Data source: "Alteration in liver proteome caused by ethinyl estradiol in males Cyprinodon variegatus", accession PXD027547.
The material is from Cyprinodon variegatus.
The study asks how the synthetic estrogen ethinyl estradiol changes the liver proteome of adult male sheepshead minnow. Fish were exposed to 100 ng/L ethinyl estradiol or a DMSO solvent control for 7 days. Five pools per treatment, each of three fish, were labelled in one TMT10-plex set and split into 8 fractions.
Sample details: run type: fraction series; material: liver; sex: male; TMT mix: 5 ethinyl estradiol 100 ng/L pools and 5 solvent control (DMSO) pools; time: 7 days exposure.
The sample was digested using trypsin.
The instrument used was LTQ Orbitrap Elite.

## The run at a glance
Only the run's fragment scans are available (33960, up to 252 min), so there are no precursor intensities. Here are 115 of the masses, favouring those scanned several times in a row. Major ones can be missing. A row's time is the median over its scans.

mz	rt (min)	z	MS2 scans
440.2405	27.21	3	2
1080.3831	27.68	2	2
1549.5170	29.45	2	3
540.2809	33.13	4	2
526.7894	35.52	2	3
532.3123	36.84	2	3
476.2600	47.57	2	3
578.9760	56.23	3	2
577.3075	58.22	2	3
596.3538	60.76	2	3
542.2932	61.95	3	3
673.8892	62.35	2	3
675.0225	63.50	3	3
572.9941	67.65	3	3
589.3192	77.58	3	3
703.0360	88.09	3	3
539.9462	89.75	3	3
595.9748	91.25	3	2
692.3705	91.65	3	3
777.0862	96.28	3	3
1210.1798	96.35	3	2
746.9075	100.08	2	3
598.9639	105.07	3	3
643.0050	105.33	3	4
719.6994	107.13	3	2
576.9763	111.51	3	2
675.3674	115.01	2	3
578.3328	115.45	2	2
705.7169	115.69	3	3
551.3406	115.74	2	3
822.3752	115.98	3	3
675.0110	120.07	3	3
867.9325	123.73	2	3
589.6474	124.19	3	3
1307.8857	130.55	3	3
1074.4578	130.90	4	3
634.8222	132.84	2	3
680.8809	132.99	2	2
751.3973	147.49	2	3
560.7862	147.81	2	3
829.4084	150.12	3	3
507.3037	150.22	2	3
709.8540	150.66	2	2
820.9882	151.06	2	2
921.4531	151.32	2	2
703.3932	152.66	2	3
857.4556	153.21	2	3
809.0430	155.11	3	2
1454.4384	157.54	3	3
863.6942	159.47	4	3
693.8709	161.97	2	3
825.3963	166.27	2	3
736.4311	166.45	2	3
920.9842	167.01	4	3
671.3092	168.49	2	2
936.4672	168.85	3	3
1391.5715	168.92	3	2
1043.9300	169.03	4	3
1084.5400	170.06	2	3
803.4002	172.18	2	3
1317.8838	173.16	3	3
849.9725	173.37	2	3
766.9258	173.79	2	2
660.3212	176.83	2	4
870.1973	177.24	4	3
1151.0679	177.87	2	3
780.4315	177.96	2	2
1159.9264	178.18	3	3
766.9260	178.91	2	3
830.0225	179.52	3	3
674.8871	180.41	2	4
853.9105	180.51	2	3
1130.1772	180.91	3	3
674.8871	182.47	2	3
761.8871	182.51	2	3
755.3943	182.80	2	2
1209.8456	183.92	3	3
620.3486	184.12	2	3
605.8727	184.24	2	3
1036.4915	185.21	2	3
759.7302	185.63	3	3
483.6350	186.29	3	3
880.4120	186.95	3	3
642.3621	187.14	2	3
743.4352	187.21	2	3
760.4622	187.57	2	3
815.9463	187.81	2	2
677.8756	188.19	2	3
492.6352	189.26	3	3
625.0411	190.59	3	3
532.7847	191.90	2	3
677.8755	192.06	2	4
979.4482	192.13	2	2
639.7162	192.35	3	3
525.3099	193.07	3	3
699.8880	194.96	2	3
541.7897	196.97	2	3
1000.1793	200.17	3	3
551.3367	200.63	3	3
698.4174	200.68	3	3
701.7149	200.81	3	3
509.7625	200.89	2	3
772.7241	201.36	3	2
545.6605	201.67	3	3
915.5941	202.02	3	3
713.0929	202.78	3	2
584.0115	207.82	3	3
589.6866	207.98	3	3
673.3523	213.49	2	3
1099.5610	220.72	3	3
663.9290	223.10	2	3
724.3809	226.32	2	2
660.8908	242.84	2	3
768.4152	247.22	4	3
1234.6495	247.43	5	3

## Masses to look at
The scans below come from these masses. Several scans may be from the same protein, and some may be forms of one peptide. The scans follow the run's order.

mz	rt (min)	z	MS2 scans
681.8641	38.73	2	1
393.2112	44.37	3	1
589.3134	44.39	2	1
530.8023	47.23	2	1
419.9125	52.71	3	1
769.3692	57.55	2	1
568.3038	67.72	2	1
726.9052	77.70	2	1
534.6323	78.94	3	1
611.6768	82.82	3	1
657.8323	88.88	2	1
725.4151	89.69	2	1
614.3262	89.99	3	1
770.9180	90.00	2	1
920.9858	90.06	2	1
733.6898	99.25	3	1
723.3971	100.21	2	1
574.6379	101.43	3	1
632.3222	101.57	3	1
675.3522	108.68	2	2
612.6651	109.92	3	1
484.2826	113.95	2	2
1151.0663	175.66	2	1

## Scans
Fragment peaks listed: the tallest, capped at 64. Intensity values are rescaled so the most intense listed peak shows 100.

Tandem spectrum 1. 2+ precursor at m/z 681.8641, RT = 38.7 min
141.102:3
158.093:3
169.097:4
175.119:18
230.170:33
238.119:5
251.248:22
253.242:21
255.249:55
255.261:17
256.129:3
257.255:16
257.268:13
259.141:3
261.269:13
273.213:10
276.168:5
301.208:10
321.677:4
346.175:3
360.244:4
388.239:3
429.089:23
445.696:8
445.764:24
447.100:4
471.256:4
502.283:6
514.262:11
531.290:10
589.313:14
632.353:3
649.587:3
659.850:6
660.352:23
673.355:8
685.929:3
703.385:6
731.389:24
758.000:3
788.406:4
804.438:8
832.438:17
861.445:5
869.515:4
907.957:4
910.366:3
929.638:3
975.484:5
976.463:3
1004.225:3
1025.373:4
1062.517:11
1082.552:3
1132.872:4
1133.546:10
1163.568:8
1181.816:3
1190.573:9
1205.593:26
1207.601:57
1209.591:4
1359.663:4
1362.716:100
Candidate peptides:
1. [TMT6plex]-ASNSAATPASTR, 99%
Protein: ATP-citrate synthase (A0A3Q2CBX8)
Interpreted peaks: y1-NH3 = 158.093; y1 = 175.119; whole tag = 230.170; internal PAS-H2O = 238.119; internal PAS = 256.129; y2-NH3 = 259.141; a1 = 273.213; y2 = 276.168; b1 = 301.208; y3-NH3 = 346.175; a2 = 360.244; b2 = 388.239; b3 = 502.283; y5-NH3 = 514.262; y5 = 531.290; b4 = 589.313; a5 = 632.353; b5 = 660.352; p-NH3++ = 673.355; b6 = 731.389; a7 = 804.438; b7 = 832.438; y9 = 861.445; y10 = 975.484; y11 = 1062.517; p = 1362.716

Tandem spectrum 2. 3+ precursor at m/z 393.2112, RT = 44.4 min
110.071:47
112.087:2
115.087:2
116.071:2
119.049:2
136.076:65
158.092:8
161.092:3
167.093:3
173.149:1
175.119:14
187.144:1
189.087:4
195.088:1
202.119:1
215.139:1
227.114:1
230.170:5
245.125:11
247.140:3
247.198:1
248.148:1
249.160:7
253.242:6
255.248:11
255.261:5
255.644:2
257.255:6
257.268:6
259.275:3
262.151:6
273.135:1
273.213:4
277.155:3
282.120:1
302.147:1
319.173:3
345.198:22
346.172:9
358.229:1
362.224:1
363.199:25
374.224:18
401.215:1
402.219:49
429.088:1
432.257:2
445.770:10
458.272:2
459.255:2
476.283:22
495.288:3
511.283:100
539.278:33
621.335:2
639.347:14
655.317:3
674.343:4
Candidate peptides:
1. [TMT6plex]-DGHYITSR, 99%
Protein: protein deglycase (A0A3Q2CVU6)
Interpreted peaks: imm H = 110.071; imm R-NH3 = 112.087; imm Y = 136.076; y1-NH3 = 158.092; internal TS-CO = 161.092; internal GH-CO = 167.093; y1 = 175.119; internal IT-CO = 187.144; internal TS = 189.087; internal GH = 195.088; internal IT = 215.139; whole tag = 230.170; y2-NH3 = 245.125; internal YI-CO = 249.160; y2 = 262.151; internal YI = 277.155; b1 = 345.198; y3-NH3 = 346.172; y3 = 363.199; a2 = 374.224; b2 = 402.219; y4-H2O = 458.272; y4-NH3 = 459.255; y4 = 476.283; a3 = 511.283; b3 = 539.278; y5-H2O = 621.335; y5 = 639.347

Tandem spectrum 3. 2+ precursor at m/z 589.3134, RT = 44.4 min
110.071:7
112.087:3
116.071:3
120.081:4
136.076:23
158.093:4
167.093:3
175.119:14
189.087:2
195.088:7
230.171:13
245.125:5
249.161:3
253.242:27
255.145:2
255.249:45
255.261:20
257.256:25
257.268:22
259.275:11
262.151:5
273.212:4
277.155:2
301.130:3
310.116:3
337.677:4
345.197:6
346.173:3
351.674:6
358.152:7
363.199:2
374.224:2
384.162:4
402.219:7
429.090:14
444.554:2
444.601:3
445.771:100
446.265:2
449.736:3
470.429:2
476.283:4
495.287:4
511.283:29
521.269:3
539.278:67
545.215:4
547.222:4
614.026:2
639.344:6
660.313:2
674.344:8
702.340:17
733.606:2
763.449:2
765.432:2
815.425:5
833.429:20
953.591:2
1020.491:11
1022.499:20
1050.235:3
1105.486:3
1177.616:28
The same neutral mass as scan 2, in a different charge state and at about the same time. Recurring here: scan 2's b1, b2, b3, y1, y2, y3, y4 and y5.
Candidate peptides:
1. [TMT6plex]-DGHYITSR, 99%
Protein: protein deglycase (A0A3Q2CVU6)
Interpreted peaks: imm H = 110.071; imm R-NH3 = 112.087; imm Y = 136.076; y1-NH3 = 158.093; y1 = 175.119; whole tag = 230.171; y2-NH3 = 245.125; y2 = 262.151; b1 = 345.197; y3-NH3 = 346.173; b4++ = 351.674; internal GHY = 358.152; y3 = 363.199; a2 = 374.224; b2 = 402.219; b6-H2O++ = 449.736; y4 = 476.283; a3 = 511.283; b3-H2O = 521.269; b3 = 539.278; y5 = 639.344; a4 = 674.344; b4 = 702.340; b5 = 815.425; y7 = 833.429; p = 1177.616

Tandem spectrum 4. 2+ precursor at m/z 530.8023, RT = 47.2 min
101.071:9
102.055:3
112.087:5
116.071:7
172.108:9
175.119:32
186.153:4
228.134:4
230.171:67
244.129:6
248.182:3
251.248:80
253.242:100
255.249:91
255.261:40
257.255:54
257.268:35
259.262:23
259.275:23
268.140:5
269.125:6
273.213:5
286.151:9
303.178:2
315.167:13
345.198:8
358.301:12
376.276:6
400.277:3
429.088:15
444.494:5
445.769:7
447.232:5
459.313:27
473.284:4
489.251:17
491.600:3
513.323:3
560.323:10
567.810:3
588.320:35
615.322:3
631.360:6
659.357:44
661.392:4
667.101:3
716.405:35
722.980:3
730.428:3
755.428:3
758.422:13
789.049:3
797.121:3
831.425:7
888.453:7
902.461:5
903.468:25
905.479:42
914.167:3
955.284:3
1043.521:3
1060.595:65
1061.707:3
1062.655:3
Candidate peptides:
1. [TMT6plex]-DSGVAVQR, 99%
Protein: Succinate--CoA ligase [GDP-forming] subunit beta, mitochondrial (SUCLG2, A0A3Q2C7K3)
Interpreted peaks: imm Q = 101.071; imm R-NH3 = 112.087; y1 = 175.119; whole tag = 230.171; y2-NH3 = 286.151; y2 = 303.178; b1 = 345.198; y4 = 473.284; b3 = 489.251; a4 = 560.323; b4 = 588.320; a5 = 631.360; b5 = 659.357; y7 = 716.405; a6 = 730.428; b6 = 758.422; p = 1060.595

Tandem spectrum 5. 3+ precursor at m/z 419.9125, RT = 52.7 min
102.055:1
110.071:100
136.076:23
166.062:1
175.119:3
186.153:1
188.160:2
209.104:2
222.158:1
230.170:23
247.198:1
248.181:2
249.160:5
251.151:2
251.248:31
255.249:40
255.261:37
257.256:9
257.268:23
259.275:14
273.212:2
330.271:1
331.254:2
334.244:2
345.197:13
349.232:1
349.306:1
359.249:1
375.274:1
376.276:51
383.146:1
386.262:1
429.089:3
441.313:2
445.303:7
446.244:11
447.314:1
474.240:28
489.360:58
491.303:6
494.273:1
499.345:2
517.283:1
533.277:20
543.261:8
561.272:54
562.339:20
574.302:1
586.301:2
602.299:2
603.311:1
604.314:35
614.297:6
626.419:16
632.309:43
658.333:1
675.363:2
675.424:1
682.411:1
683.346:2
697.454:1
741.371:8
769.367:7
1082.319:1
Candidate peptides:
1. [TMT6plex]-DESAHLK[TMT6plex], 99%
Protein: thioredoxin-dependent peroxiredoxin (A0A3Q2D9G5)
Interpreted peaks: imm E = 102.055; imm H = 110.071; internal AH = 209.104; whole tag = 230.170; internal HL = 251.151; b1 = 345.197; y4++ = 349.232; y1-NH3 = 359.249; y1 = 376.276; a2 = 446.244; b2 = 474.240; y2 = 489.360; a3 = 533.277; b3-H2O = 543.261; b3 = 561.272; a4 = 604.314; b4-H2O = 614.297; y3 = 626.419; b4 = 632.309; y4 = 697.454; a5 = 741.371; b5 = 769.367

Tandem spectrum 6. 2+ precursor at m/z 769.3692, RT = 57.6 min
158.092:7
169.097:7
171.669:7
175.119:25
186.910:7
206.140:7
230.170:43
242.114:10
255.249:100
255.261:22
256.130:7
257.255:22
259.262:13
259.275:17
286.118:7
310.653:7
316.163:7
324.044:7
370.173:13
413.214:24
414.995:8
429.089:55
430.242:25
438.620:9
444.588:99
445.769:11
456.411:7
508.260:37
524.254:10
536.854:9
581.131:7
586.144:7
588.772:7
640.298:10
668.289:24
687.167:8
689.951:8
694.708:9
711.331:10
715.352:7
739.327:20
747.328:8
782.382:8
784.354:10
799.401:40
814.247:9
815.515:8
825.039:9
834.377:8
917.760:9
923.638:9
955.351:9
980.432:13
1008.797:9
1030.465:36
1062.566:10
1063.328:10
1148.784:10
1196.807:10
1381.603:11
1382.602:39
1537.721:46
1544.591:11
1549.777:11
Candidate peptides:
1. [TMT6plex]-YDC[Carbamidomethyl]APGSQPASR, 90%
Protein: Complement factor H-related protein 5-like (A0A3Q2GM53)
Interpreted peaks: y1-NH3 = 158.092; y1 = 175.119; whole tag = 230.170; internal PGS = 242.114; internal PAS = 256.130; y3-NH3 = 316.163; internal PGSQ = 370.173; y4-NH3 = 413.214; y4 = 430.242; b2 = 508.260; a3 = 640.298; b3 = 668.289; a4 = 711.331; b4 = 739.327; y8-NH3 = 782.382; y8 = 799.401; b7 = 980.432; y10 = 1030.465; p = 1537.721

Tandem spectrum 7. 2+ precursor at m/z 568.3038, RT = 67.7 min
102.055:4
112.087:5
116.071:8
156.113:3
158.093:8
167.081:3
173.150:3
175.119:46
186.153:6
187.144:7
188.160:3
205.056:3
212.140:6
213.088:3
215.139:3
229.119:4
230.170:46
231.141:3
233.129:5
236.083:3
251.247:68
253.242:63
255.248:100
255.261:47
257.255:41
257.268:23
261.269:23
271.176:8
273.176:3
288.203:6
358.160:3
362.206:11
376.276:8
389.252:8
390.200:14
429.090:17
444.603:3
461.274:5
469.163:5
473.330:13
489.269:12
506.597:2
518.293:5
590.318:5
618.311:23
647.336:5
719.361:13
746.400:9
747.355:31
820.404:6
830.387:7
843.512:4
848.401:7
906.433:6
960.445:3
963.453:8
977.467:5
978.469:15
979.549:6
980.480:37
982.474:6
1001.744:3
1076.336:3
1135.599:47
Candidate peptides:
1. [TMT6plex]-C[Carbamidomethyl]VEETLR, 99%
Protein: Thioredoxin-dependent peroxide reductase, mitochondrial (A0A3Q2GBR6)
Interpreted peaks: imm E = 102.055; imm R-NH3 = 112.087; y1-NH3 = 158.093; y1 = 175.119; whole tag = 230.170; y2-NH3 = 271.176; y2 = 288.203; internal VEE = 358.160; a1 = 362.206; y3 = 389.252; b1 = 390.200; a2 = 461.274; b2 = 489.269; y4 = 518.293; a3 = 590.318; b3 = 618.311; y5 = 647.336; a4 = 719.361; y6 = 746.400; b4 = 747.355; a5 = 820.404; b5-H2O = 830.387; b5 = 848.401; p = 1135.599

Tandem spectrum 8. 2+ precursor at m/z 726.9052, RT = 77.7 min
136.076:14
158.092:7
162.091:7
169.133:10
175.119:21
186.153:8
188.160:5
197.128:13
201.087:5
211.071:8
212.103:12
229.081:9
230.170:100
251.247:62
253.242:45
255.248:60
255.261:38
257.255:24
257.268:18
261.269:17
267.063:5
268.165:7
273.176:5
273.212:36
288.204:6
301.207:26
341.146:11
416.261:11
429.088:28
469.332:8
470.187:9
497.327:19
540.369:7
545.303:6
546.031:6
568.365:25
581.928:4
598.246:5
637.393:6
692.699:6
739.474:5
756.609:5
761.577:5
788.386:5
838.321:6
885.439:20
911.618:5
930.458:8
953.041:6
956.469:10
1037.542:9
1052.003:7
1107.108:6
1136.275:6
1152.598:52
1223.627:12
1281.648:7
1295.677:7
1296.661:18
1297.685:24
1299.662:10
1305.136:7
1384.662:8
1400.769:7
Candidate peptides:
1. [TMT6plex]-APVAPNEEQLR, 99%
Protein: SHC (Src homology 2 domain containing) transforming protein 2 (A0A3Q2EFH6)
Interpreted peaks: y1-NH3 = 158.092; y1 = 175.119; whole tag = 230.170; internal PVA = 268.165; a1 = 273.212; y2 = 288.204; b1 = 301.207; internal PNE = 341.146; y3 = 416.261; a3 = 469.332; internal PNEE = 470.187; b3 = 497.327; a4 = 540.369; y4 = 545.303; b4 = 568.365; internal PNEEQ = 598.246; y6 = 788.386; y7 = 885.439; y8 = 956.469; b8 = 1037.542; y10 = 1152.598

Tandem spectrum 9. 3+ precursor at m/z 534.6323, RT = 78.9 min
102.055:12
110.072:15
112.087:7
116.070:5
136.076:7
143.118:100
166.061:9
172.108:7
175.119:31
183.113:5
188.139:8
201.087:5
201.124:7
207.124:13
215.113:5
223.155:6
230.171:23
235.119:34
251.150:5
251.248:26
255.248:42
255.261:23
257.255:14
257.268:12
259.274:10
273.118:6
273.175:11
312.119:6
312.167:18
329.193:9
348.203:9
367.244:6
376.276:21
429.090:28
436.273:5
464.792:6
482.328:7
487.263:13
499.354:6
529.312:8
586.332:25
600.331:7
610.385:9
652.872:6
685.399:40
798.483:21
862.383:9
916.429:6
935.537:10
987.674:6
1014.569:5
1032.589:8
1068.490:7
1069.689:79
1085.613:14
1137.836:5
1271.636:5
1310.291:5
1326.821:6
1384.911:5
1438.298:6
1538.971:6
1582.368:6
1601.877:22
Candidate peptides:
1. [TMT6plex]-RLQLSEENLDR, 90%
Protein: Uncharacterized protein (A0A3Q2CAL8)
Interpreted peaks: imm E = 102.055; imm R-NH3 = 112.087; y1 = 175.119; whole tag = 230.171; y2-NH3 = 273.118; b2-NH3 = 482.328; b2 = 499.354; b8++ = 600.331; b3-NH3 = 610.385; y7 = 862.383; b7 = 1085.613; p = 1601.877

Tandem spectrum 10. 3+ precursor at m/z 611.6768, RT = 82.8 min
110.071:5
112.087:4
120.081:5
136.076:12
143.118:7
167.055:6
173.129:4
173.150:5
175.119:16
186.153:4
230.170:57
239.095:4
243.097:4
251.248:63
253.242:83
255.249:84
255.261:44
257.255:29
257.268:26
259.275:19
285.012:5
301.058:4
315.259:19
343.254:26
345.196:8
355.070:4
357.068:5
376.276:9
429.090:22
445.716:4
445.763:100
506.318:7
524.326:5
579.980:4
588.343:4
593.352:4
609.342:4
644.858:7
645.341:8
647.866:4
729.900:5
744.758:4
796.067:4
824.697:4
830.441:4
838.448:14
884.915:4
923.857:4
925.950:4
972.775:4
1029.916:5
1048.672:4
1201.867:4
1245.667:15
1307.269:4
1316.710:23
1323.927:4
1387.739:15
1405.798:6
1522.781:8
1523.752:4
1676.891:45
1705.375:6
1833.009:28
Candidate peptides:
1. [TMT6plex]-DVEK[TMT6plex]GEEAAASIR, 90%
Protein: NADP-retinol dehydrogenase (A0A3Q2DGR4)
Interpreted peaks: imm R-NH3 = 112.087; y1 = 175.119; whole tag = 230.170; b1 = 345.196; y6 = 588.343; b10++ = 729.900; b7 = 1245.667; b8 = 1316.710; b9 = 1387.739; p = 1833.009

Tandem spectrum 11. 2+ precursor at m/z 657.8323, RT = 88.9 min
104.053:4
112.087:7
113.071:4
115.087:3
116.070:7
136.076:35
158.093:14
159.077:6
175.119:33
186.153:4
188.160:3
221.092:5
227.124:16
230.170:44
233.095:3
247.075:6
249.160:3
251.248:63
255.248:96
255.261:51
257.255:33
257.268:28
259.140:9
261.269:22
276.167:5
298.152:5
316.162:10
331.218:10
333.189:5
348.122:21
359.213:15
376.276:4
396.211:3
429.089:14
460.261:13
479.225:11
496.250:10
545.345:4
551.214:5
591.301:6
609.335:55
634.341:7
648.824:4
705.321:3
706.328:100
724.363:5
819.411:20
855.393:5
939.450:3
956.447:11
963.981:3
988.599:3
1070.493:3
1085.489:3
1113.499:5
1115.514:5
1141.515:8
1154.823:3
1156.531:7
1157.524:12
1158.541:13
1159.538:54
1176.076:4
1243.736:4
Candidate peptides:
1. [TMT6plex]-ETMDIYGTR, 99%
Protein: 26S proteasome non-ATPase regulatory subunit 3 (A0A3Q2G0T1)
Interpreted peaks: imm M = 104.053; imm R-NH3 = 112.087; imm Y = 136.076; y1-NH3 = 158.093; y1 = 175.119; whole tag = 230.170; y2-NH3 = 259.140; y2 = 276.167; y3-NH3 = 316.162; a1 = 331.218; y3 = 333.189; internal TMD = 348.122; b1 = 359.213; b2 = 460.261; y4-NH3 = 479.225; y4 = 496.250; b3 = 591.301; y5 = 609.335; p-H2O++ = 648.824; b4 = 706.328; y6 = 724.363; b5 = 819.411; y8 = 956.447

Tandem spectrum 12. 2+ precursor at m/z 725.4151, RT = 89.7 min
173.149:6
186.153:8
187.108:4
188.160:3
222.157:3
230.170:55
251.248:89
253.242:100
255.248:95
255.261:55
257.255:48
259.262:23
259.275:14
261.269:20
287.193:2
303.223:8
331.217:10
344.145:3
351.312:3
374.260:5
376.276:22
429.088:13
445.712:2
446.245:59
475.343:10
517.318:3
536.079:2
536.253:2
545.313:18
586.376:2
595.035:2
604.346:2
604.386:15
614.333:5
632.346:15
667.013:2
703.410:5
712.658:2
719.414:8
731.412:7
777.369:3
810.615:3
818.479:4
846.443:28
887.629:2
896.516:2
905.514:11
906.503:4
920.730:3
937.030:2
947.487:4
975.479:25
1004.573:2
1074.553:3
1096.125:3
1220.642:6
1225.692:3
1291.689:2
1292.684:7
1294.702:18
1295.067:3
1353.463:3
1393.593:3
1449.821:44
Candidate peptides:
1. [TMT6plex]-TDVSVDEVK[TMT6plex], 99%
Protein: Glutamate dehydrogenase (A0A3Q2DRA7)
Interpreted peaks: whole tag = 230.170; a1 = 303.223; b1 = 331.217; internal VDE = 344.145; y1 = 376.276; b2 = 446.245; y2 = 475.343; a3 = 517.318; b3 = 545.313; y3-H2O = 586.376; a4 = 604.346; y3 = 604.386; b4-H2O = 614.333; b4 = 632.346; y4 = 719.414; b5 = 731.412; y5 = 818.479; b6 = 846.443; y6 = 905.514; a7 = 947.487; b7 = 975.479; y7 = 1004.573; b8 = 1074.553; p = 1449.821

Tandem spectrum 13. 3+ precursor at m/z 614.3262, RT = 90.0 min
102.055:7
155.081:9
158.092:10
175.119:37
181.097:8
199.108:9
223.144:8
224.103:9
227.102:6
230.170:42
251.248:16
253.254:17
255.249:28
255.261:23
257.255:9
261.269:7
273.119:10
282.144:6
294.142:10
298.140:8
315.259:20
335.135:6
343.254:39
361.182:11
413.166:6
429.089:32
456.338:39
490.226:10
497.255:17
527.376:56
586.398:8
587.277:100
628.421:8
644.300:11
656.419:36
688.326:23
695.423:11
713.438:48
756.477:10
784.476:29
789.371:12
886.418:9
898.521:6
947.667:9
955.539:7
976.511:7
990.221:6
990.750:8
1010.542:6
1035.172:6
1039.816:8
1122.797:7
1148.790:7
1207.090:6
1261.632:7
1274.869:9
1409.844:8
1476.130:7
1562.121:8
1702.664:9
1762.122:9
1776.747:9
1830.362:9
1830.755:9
Candidate peptides:
1. [TMT6plex]-IIAEGANGPTTPEADR, 99%
Protein: Glutamate dehydrogenase (A0A3Q2DRA7)
Interpreted peaks: imm E = 102.055; internal GP = 155.081; y1-NH3 = 158.092; y1 = 175.119; y3++ = 181.097; internal PT = 199.108; internal PE = 227.102; whole tag = 230.170; y2-NH3 = 273.119; y5++ = 294.142; internal PEA = 298.140; a1 = 315.259; b1 = 343.254; y3 = 361.182; internal PEAD = 413.166; b2 = 456.338; y4 = 490.226; b3 = 527.376; y5 = 587.277; a4 = 628.421; b4 = 656.419; y6 = 688.326; b5-H2O = 695.423; b5 = 713.438; a6 = 756.477; b6 = 784.476; y7 = 789.371; y8 = 886.418; b7 = 898.521; b8 = 955.539

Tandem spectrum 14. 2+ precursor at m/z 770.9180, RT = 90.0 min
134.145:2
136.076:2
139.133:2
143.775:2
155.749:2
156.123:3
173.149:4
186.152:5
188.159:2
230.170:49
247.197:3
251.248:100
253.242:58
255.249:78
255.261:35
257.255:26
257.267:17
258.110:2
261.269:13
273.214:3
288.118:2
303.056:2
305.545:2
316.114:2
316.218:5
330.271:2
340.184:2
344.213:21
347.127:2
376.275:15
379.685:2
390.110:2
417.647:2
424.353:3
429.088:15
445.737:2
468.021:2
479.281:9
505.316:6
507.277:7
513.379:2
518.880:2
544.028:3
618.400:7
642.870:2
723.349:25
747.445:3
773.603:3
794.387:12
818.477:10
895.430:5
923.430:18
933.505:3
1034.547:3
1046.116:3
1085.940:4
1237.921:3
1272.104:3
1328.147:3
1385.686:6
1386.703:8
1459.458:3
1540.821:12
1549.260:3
Candidate peptides:
1. [TMT6plex]-NYTDAELEK[TMT6plex], 99%
Protein: Glutamate dehydrogenase (A0A3Q2DRA7)
Interpreted peaks: imm Y = 136.076; whole tag = 230.170; internal TDA = 288.118; internal DAE = 316.114; a1 = 316.218; b1 = 344.213; y1 = 376.275; a2 = 479.281; y2 = 505.316; b2 = 507.277; y3 = 618.400; b4 = 723.349; y4 = 747.445; b5 = 794.387; y5 = 818.477; a6 = 895.430; b6 = 923.430; y6 = 933.505; y7 = 1034.547; p = 1540.821

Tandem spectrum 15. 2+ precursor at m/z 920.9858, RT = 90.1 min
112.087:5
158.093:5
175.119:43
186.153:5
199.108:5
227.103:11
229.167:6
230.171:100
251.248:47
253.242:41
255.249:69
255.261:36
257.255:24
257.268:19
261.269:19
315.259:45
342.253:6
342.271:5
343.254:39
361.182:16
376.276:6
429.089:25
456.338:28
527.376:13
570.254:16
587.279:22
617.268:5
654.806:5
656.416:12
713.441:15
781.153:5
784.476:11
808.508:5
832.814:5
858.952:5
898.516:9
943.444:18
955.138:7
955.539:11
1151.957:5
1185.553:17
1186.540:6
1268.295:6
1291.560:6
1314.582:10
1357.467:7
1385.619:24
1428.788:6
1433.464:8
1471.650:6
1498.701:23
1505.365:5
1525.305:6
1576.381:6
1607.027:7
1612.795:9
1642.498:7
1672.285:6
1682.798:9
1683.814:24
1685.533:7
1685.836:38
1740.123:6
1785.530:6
Same neutral mass as scan 13, in a different charge state and at about the same time. Recurring here: scan 13's b4, b5, b6, b7, b8, y1, y3 and y5.
Candidate peptides:
1. [TMT6plex]-IIAEGANGPTTPEADR, 99%
Protein: Glutamate dehydrogenase (A0A3Q2DRA7)
Interpreted peaks: imm R-NH3 = 112.087; y1-NH3 = 158.093; y1 = 175.119; whole tag = 230.171; a1 = 315.259; b1 = 343.254; y3 = 361.182; b2 = 456.338; b3 = 527.376; y5-NH3 = 570.254; y5 = 587.279; b4 = 656.416; b5 = 713.441; b6 = 784.476; b7 = 898.516; y9 = 943.444; b8 = 955.539; y12 = 1185.553; y13 = 1314.582; y14 = 1385.619; y15 = 1498.701

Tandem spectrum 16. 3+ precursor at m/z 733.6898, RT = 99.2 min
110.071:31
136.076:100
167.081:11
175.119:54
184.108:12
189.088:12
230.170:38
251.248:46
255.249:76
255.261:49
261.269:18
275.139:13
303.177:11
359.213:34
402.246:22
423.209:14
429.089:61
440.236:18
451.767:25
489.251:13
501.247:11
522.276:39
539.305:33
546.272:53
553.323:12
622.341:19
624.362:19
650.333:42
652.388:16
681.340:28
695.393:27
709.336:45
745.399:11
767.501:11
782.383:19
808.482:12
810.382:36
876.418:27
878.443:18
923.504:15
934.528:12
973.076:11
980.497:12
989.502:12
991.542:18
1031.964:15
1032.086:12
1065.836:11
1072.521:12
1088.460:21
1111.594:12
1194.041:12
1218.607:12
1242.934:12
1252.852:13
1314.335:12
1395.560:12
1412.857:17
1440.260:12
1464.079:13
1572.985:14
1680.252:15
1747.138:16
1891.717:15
Candidate peptides:
1. [TMT6plex]-SDGGYTYDTSDLAALHQR, 99%
Protein: Arginine--tRNA ligase, cytoplasmic (A0A3Q2DE16)
Interpreted peaks: imm H = 110.071; imm Y = 136.076; y1 = 175.119; whole tag = 230.170; y2 = 303.177; y3-NH3 = 423.209; y3 = 440.236; b3 = 489.251; b4 = 546.272; y4 = 553.323; y5 = 624.362; a5 = 681.340; y6 = 695.393; b5 = 709.336; a6 = 782.383; y7 = 808.482; b6 = 810.382; y8 = 923.504; b8 = 1088.460; y10 = 1111.594

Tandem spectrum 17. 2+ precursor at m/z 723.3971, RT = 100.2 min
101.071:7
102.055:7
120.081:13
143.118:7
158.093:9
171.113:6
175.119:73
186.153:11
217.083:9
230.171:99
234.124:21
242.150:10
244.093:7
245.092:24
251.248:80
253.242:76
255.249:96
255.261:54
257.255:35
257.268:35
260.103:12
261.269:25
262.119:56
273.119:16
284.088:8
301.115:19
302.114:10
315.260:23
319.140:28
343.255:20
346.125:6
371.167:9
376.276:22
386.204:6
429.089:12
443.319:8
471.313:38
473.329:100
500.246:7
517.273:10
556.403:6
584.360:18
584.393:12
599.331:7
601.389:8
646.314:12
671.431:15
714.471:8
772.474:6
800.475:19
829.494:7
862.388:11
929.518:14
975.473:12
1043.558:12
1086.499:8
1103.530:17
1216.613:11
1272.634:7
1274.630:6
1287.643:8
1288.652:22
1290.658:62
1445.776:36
Against scan 9, this peptide measures about 156.10 Da lighter. The peaks in common include that scan's y1 and y7. Shifted by that mass: scan 9's b2 to 343.255 (b1 here), b7 to 929.518 (b6 here).
Candidate peptides:
1. [TMT6plex]-LQLSEENLDR, 99%
Protein: Uncharacterized protein (A0A3Q2CAL8)
Interpreted peaks: imm Q = 101.071; imm E = 102.055; y1-NH3 = 158.093; y1 = 175.119; whole tag = 230.171; y2-NH3 = 273.119; a1 = 315.260; b1 = 343.255; internal SEE = 346.125; y3-NH3 = 386.204; a2 = 443.319; b2 = 471.313; y4-NH3 = 500.246; y4 = 517.273; a3 = 556.403; b3 = 584.393; y5 = 646.314; b4 = 671.431; a5 = 772.474; b5 = 800.475; y7 = 862.388; b6 = 929.518; y8 = 975.473; b7 = 1043.558; y9-NH3 = 1086.499; y9 = 1103.530; p = 1445.776

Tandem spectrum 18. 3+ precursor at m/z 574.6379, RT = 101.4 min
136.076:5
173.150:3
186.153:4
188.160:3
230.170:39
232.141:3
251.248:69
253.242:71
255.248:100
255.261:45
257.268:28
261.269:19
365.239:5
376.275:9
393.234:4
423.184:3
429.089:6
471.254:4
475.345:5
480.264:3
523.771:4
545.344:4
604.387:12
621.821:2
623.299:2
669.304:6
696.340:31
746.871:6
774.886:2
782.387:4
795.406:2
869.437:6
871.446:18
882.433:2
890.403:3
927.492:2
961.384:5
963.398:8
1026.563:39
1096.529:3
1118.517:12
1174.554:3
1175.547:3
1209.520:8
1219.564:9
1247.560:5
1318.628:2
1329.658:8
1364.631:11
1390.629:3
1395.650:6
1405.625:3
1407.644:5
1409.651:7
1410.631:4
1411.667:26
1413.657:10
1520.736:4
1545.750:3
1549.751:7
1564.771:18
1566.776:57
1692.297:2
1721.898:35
Compared with scan 12, this peptide measures about 272.08 Da heavier. Shared peaks include that scan's y1, y2 and y3. Moved by the same mass: scan 12's b6 to 1118.517 (b8 here), b7 to 1247.560 (b9 here).
Candidate peptides:
1. [TMT6plex]-YSTDVSVDEVK[TMT6plex] plus a sodium ion in place of a proton (+21.982 Da), site not determined, 90%
Protein: Glutamate dehydrogenase (A0A3Q2DRA7)
Interpreted peaks: imm Y = 136.076; whole tag = 230.170; a1 = 365.239; y1 = 376.275; b1 = 393.234; y2 = 475.345; b2 = 480.264; y3 = 604.387; y9++ = 621.821; b4 = 696.340; b5 = 795.406; b6 = 882.433; y6 = 927.492; y7 = 1026.563; b8 = 1118.517; a9 = 1219.564; b9 = 1247.560; y10 = 1329.658; p = 1721.898

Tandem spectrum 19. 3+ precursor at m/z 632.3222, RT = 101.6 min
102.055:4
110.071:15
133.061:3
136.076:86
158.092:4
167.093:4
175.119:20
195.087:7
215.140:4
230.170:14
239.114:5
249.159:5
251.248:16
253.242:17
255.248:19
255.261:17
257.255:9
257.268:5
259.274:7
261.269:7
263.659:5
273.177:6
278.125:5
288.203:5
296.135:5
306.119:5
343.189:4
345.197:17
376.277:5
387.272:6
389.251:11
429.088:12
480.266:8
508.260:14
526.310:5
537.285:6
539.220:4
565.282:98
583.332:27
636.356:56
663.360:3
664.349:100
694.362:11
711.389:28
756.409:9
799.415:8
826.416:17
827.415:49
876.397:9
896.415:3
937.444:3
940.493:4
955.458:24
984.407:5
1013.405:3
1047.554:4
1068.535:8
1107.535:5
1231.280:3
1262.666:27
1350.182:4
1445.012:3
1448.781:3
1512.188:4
Candidate peptides:
1. [TMT6plex]-DYGVYLEDQGHTLR, 99%
Protein: thioredoxin-dependent peroxiredoxin (A0A3Q2D9G5)
Interpreted peaks: imm E = 102.055; imm H = 110.071; imm Y = 136.076; y1-NH3 = 158.092; internal GH-CO = 167.093; y1 = 175.119; internal GH = 195.087; internal TL = 215.140; whole tag = 230.170; internal HT = 239.114; y4++ = 263.659; internal GHT-H2O = 278.125; y2 = 288.203; internal GHT = 296.135; b1 = 345.197; y3 = 389.251; a2 = 480.266; b2 = 508.260; y4 = 526.310; a3 = 537.285; b3 = 565.282; y5 = 583.332; a4 = 636.356; b4 = 664.349; y6 = 711.389; a5 = 799.415; y7 = 826.416; b5 = 827.415; y8-H2O = 937.444; b6 = 940.493; y8 = 955.458; y9 = 1068.535

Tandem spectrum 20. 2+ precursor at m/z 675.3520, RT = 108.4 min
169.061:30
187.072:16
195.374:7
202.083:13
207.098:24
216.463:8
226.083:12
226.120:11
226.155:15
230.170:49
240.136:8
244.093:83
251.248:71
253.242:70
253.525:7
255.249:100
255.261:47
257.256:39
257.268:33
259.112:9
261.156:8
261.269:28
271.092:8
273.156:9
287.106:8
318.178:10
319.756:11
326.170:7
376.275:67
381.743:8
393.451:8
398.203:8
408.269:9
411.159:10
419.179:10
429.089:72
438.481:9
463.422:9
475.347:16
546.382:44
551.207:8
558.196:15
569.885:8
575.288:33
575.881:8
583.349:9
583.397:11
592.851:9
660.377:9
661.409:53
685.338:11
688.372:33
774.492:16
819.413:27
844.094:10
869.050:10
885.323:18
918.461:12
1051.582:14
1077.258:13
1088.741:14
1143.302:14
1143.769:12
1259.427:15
Candidate peptides:
1. [Acetyl]-SGGMNSIDAVK[TMT6plex], 99%
Protein: Uncharacterized protein (A0A3Q2CAL8)
Interpreted peaks: b2-H2O = 169.061; b2 = 187.072; b3-H2O = 226.083; whole tag = 230.170; b3 = 244.093; y1 = 376.275; y2 = 475.347; y3 = 546.382; b6-H2O = 558.196; y4 = 661.409; y5 = 774.492

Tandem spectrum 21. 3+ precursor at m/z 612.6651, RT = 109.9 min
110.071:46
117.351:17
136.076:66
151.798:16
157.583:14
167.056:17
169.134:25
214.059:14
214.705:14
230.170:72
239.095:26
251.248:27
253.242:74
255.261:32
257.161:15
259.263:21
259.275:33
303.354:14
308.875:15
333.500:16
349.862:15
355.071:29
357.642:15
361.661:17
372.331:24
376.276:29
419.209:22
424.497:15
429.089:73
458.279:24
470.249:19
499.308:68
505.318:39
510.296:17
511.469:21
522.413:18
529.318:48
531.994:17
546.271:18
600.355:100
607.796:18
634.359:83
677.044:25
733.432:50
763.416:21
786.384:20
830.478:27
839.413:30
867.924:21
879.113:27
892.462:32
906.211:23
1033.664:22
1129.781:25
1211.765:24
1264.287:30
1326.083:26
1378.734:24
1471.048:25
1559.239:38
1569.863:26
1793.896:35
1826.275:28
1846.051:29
Candidate peptides:
1. [TMT6plex]-IDAAYENPVEEK[TMT6plex], 99%
Protein: 72 kDa type IV collagenase (A0A3Q2D9W6)
Interpreted peaks: imm Y = 136.076; whole tag = 230.170; y1 = 376.276; b2 = 458.279; y2 = 505.318; b3 = 529.318; b4 = 600.355; y3 = 634.359; y4 = 733.432; b5 = 763.416; y5 = 830.478; b6 = 892.462

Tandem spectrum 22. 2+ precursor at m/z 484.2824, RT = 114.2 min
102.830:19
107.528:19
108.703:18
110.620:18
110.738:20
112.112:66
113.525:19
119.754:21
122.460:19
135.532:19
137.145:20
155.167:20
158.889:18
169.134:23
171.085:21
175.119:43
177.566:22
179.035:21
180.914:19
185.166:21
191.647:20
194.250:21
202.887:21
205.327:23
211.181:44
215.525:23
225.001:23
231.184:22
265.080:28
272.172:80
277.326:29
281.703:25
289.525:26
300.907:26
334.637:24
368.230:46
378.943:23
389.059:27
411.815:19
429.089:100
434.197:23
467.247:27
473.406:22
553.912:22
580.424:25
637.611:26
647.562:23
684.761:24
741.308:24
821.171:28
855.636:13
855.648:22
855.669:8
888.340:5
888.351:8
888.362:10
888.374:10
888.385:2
Candidate peptides: unidentified

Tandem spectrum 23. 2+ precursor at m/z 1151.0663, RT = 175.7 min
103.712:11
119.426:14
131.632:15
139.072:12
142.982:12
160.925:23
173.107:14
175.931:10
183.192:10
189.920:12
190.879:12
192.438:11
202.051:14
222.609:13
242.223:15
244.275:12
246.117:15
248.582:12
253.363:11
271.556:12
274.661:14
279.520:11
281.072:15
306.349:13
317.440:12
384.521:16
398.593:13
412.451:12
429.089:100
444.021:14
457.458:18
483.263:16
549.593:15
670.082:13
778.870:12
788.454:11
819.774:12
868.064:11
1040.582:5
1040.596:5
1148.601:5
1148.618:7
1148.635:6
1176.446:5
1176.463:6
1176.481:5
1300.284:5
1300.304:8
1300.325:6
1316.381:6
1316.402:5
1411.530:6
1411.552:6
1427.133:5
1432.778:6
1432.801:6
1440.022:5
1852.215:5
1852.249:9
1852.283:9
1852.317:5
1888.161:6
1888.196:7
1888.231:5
Candidate peptides: no reliable match

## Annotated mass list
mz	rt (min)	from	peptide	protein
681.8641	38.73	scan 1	[TMT6plex]-ASNSAATPASTR	ATP-citrate synthase (A0A3Q2CBX8)
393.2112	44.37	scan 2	[TMT6plex]-DGHYITSR	protein deglycase (A0A3Q2CVU6)
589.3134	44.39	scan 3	[TMT6plex]-DGHYITSR	protein deglycase (A0A3Q2CVU6)
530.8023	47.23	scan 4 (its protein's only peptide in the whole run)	[TMT6plex]-DSGVAVQR	SUCLG2 (rests on one peptide)
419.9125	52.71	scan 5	[TMT6plex]-DESAHLK[TMT6plex]	thioredoxin-dependent peroxiredoxin (A0A3Q2D9G5)
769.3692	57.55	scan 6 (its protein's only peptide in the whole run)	[TMT6plex]-YDC[Carbamidomethyl]APGSQPASR	Complement factor H-related protein 5-like (A0A3Q2GM53) (rests on one peptide)
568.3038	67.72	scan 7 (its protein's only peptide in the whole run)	[TMT6plex]-C[Carbamidomethyl]VEETLR	Thioredoxin-dependent peroxide reductase, mitochondrial (A0A3Q2GBR6) (rests on one peptide)
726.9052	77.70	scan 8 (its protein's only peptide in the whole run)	[TMT6plex]-APVAPNEEQLR	SHC (Src homology 2 domain containing) transforming protein 2 (A0A3Q2EFH6) (rests on one peptide)
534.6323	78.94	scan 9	[TMT6plex]-RLQLSEENLDR	Uncharacterized protein (A0A3Q2CAL8)
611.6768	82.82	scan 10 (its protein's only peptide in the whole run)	[TMT6plex]-DVEK[TMT6plex]GEEAAASIR	NADP-retinol dehydrogenase (A0A3Q2DGR4) (rests on one peptide)
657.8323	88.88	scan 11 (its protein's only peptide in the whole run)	[TMT6plex]-ETMDIYGTR	26S proteasome non-ATPase regulatory subunit 3 (A0A3Q2G0T1) (rests on one peptide)
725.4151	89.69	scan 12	[TMT6plex]-TDVSVDEVK[TMT6plex]	Glutamate dehydrogenase (A0A3Q2DRA7)
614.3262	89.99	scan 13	[TMT6plex]-IIAEGANGPTTPEADR	Glutamate dehydrogenase (A0A3Q2DRA7)
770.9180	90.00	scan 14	[TMT6plex]-NYTDAELEK[TMT6plex]	Glutamate dehydrogenase (A0A3Q2DRA7)
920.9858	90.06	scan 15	[TMT6plex]-IIAEGANGPTTPEADR	Glutamate dehydrogenase (A0A3Q2DRA7)
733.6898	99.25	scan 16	[TMT6plex]-SDGGYTYDTSDLAALHQR	Arginine--tRNA ligase, cytoplasmic (A0A3Q2DE16)
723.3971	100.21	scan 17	[TMT6plex]-LQLSEENLDR	Uncharacterized protein (A0A3Q2CAL8)
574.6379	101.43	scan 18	[TMT6plex]-YSTDVSVDEVK[TMT6plex] and a sodium ion in place of a proton (+21.982 Da), position not fixed by the fragments	Glutamate dehydrogenase (A0A3Q2DRA7)
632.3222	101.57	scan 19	[TMT6plex]-DYGVYLEDQGHTLR	thioredoxin-dependent peroxiredoxin (A0A3Q2D9G5)
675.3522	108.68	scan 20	[Acetyl]-SGGMNSIDAVK[TMT6plex]	Uncharacterized protein (A0A3Q2CAL8)
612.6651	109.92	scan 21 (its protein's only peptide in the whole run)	[TMT6plex]-IDAAYENPVEEK[TMT6plex]	72 kDa type IV collagenase (A0A3Q2D9W6) (rests on one peptide)
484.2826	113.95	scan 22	unknown	-
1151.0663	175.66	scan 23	unknown	-

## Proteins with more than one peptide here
- Scans 5 and 19: 2 peptides of thioredoxin-dependent peroxiredoxin (A0A3Q2D9G5). These scans cover residues 30-36 and 176-189 of its 260 residues.
- Scans 9, 17 and 20: 3 peptides of Uncharacterized protein (A0A3Q2CAL8). These scans cover residues 2-12 and 56-66 of its 105 residues.
- Scans 12, 13, 14, 15 and 18: 4 peptides of Glutamate dehydrogenase (A0A3Q2DRA7). These scans cover residues 133-143, 173-181 and 381-396 of its 539 residues.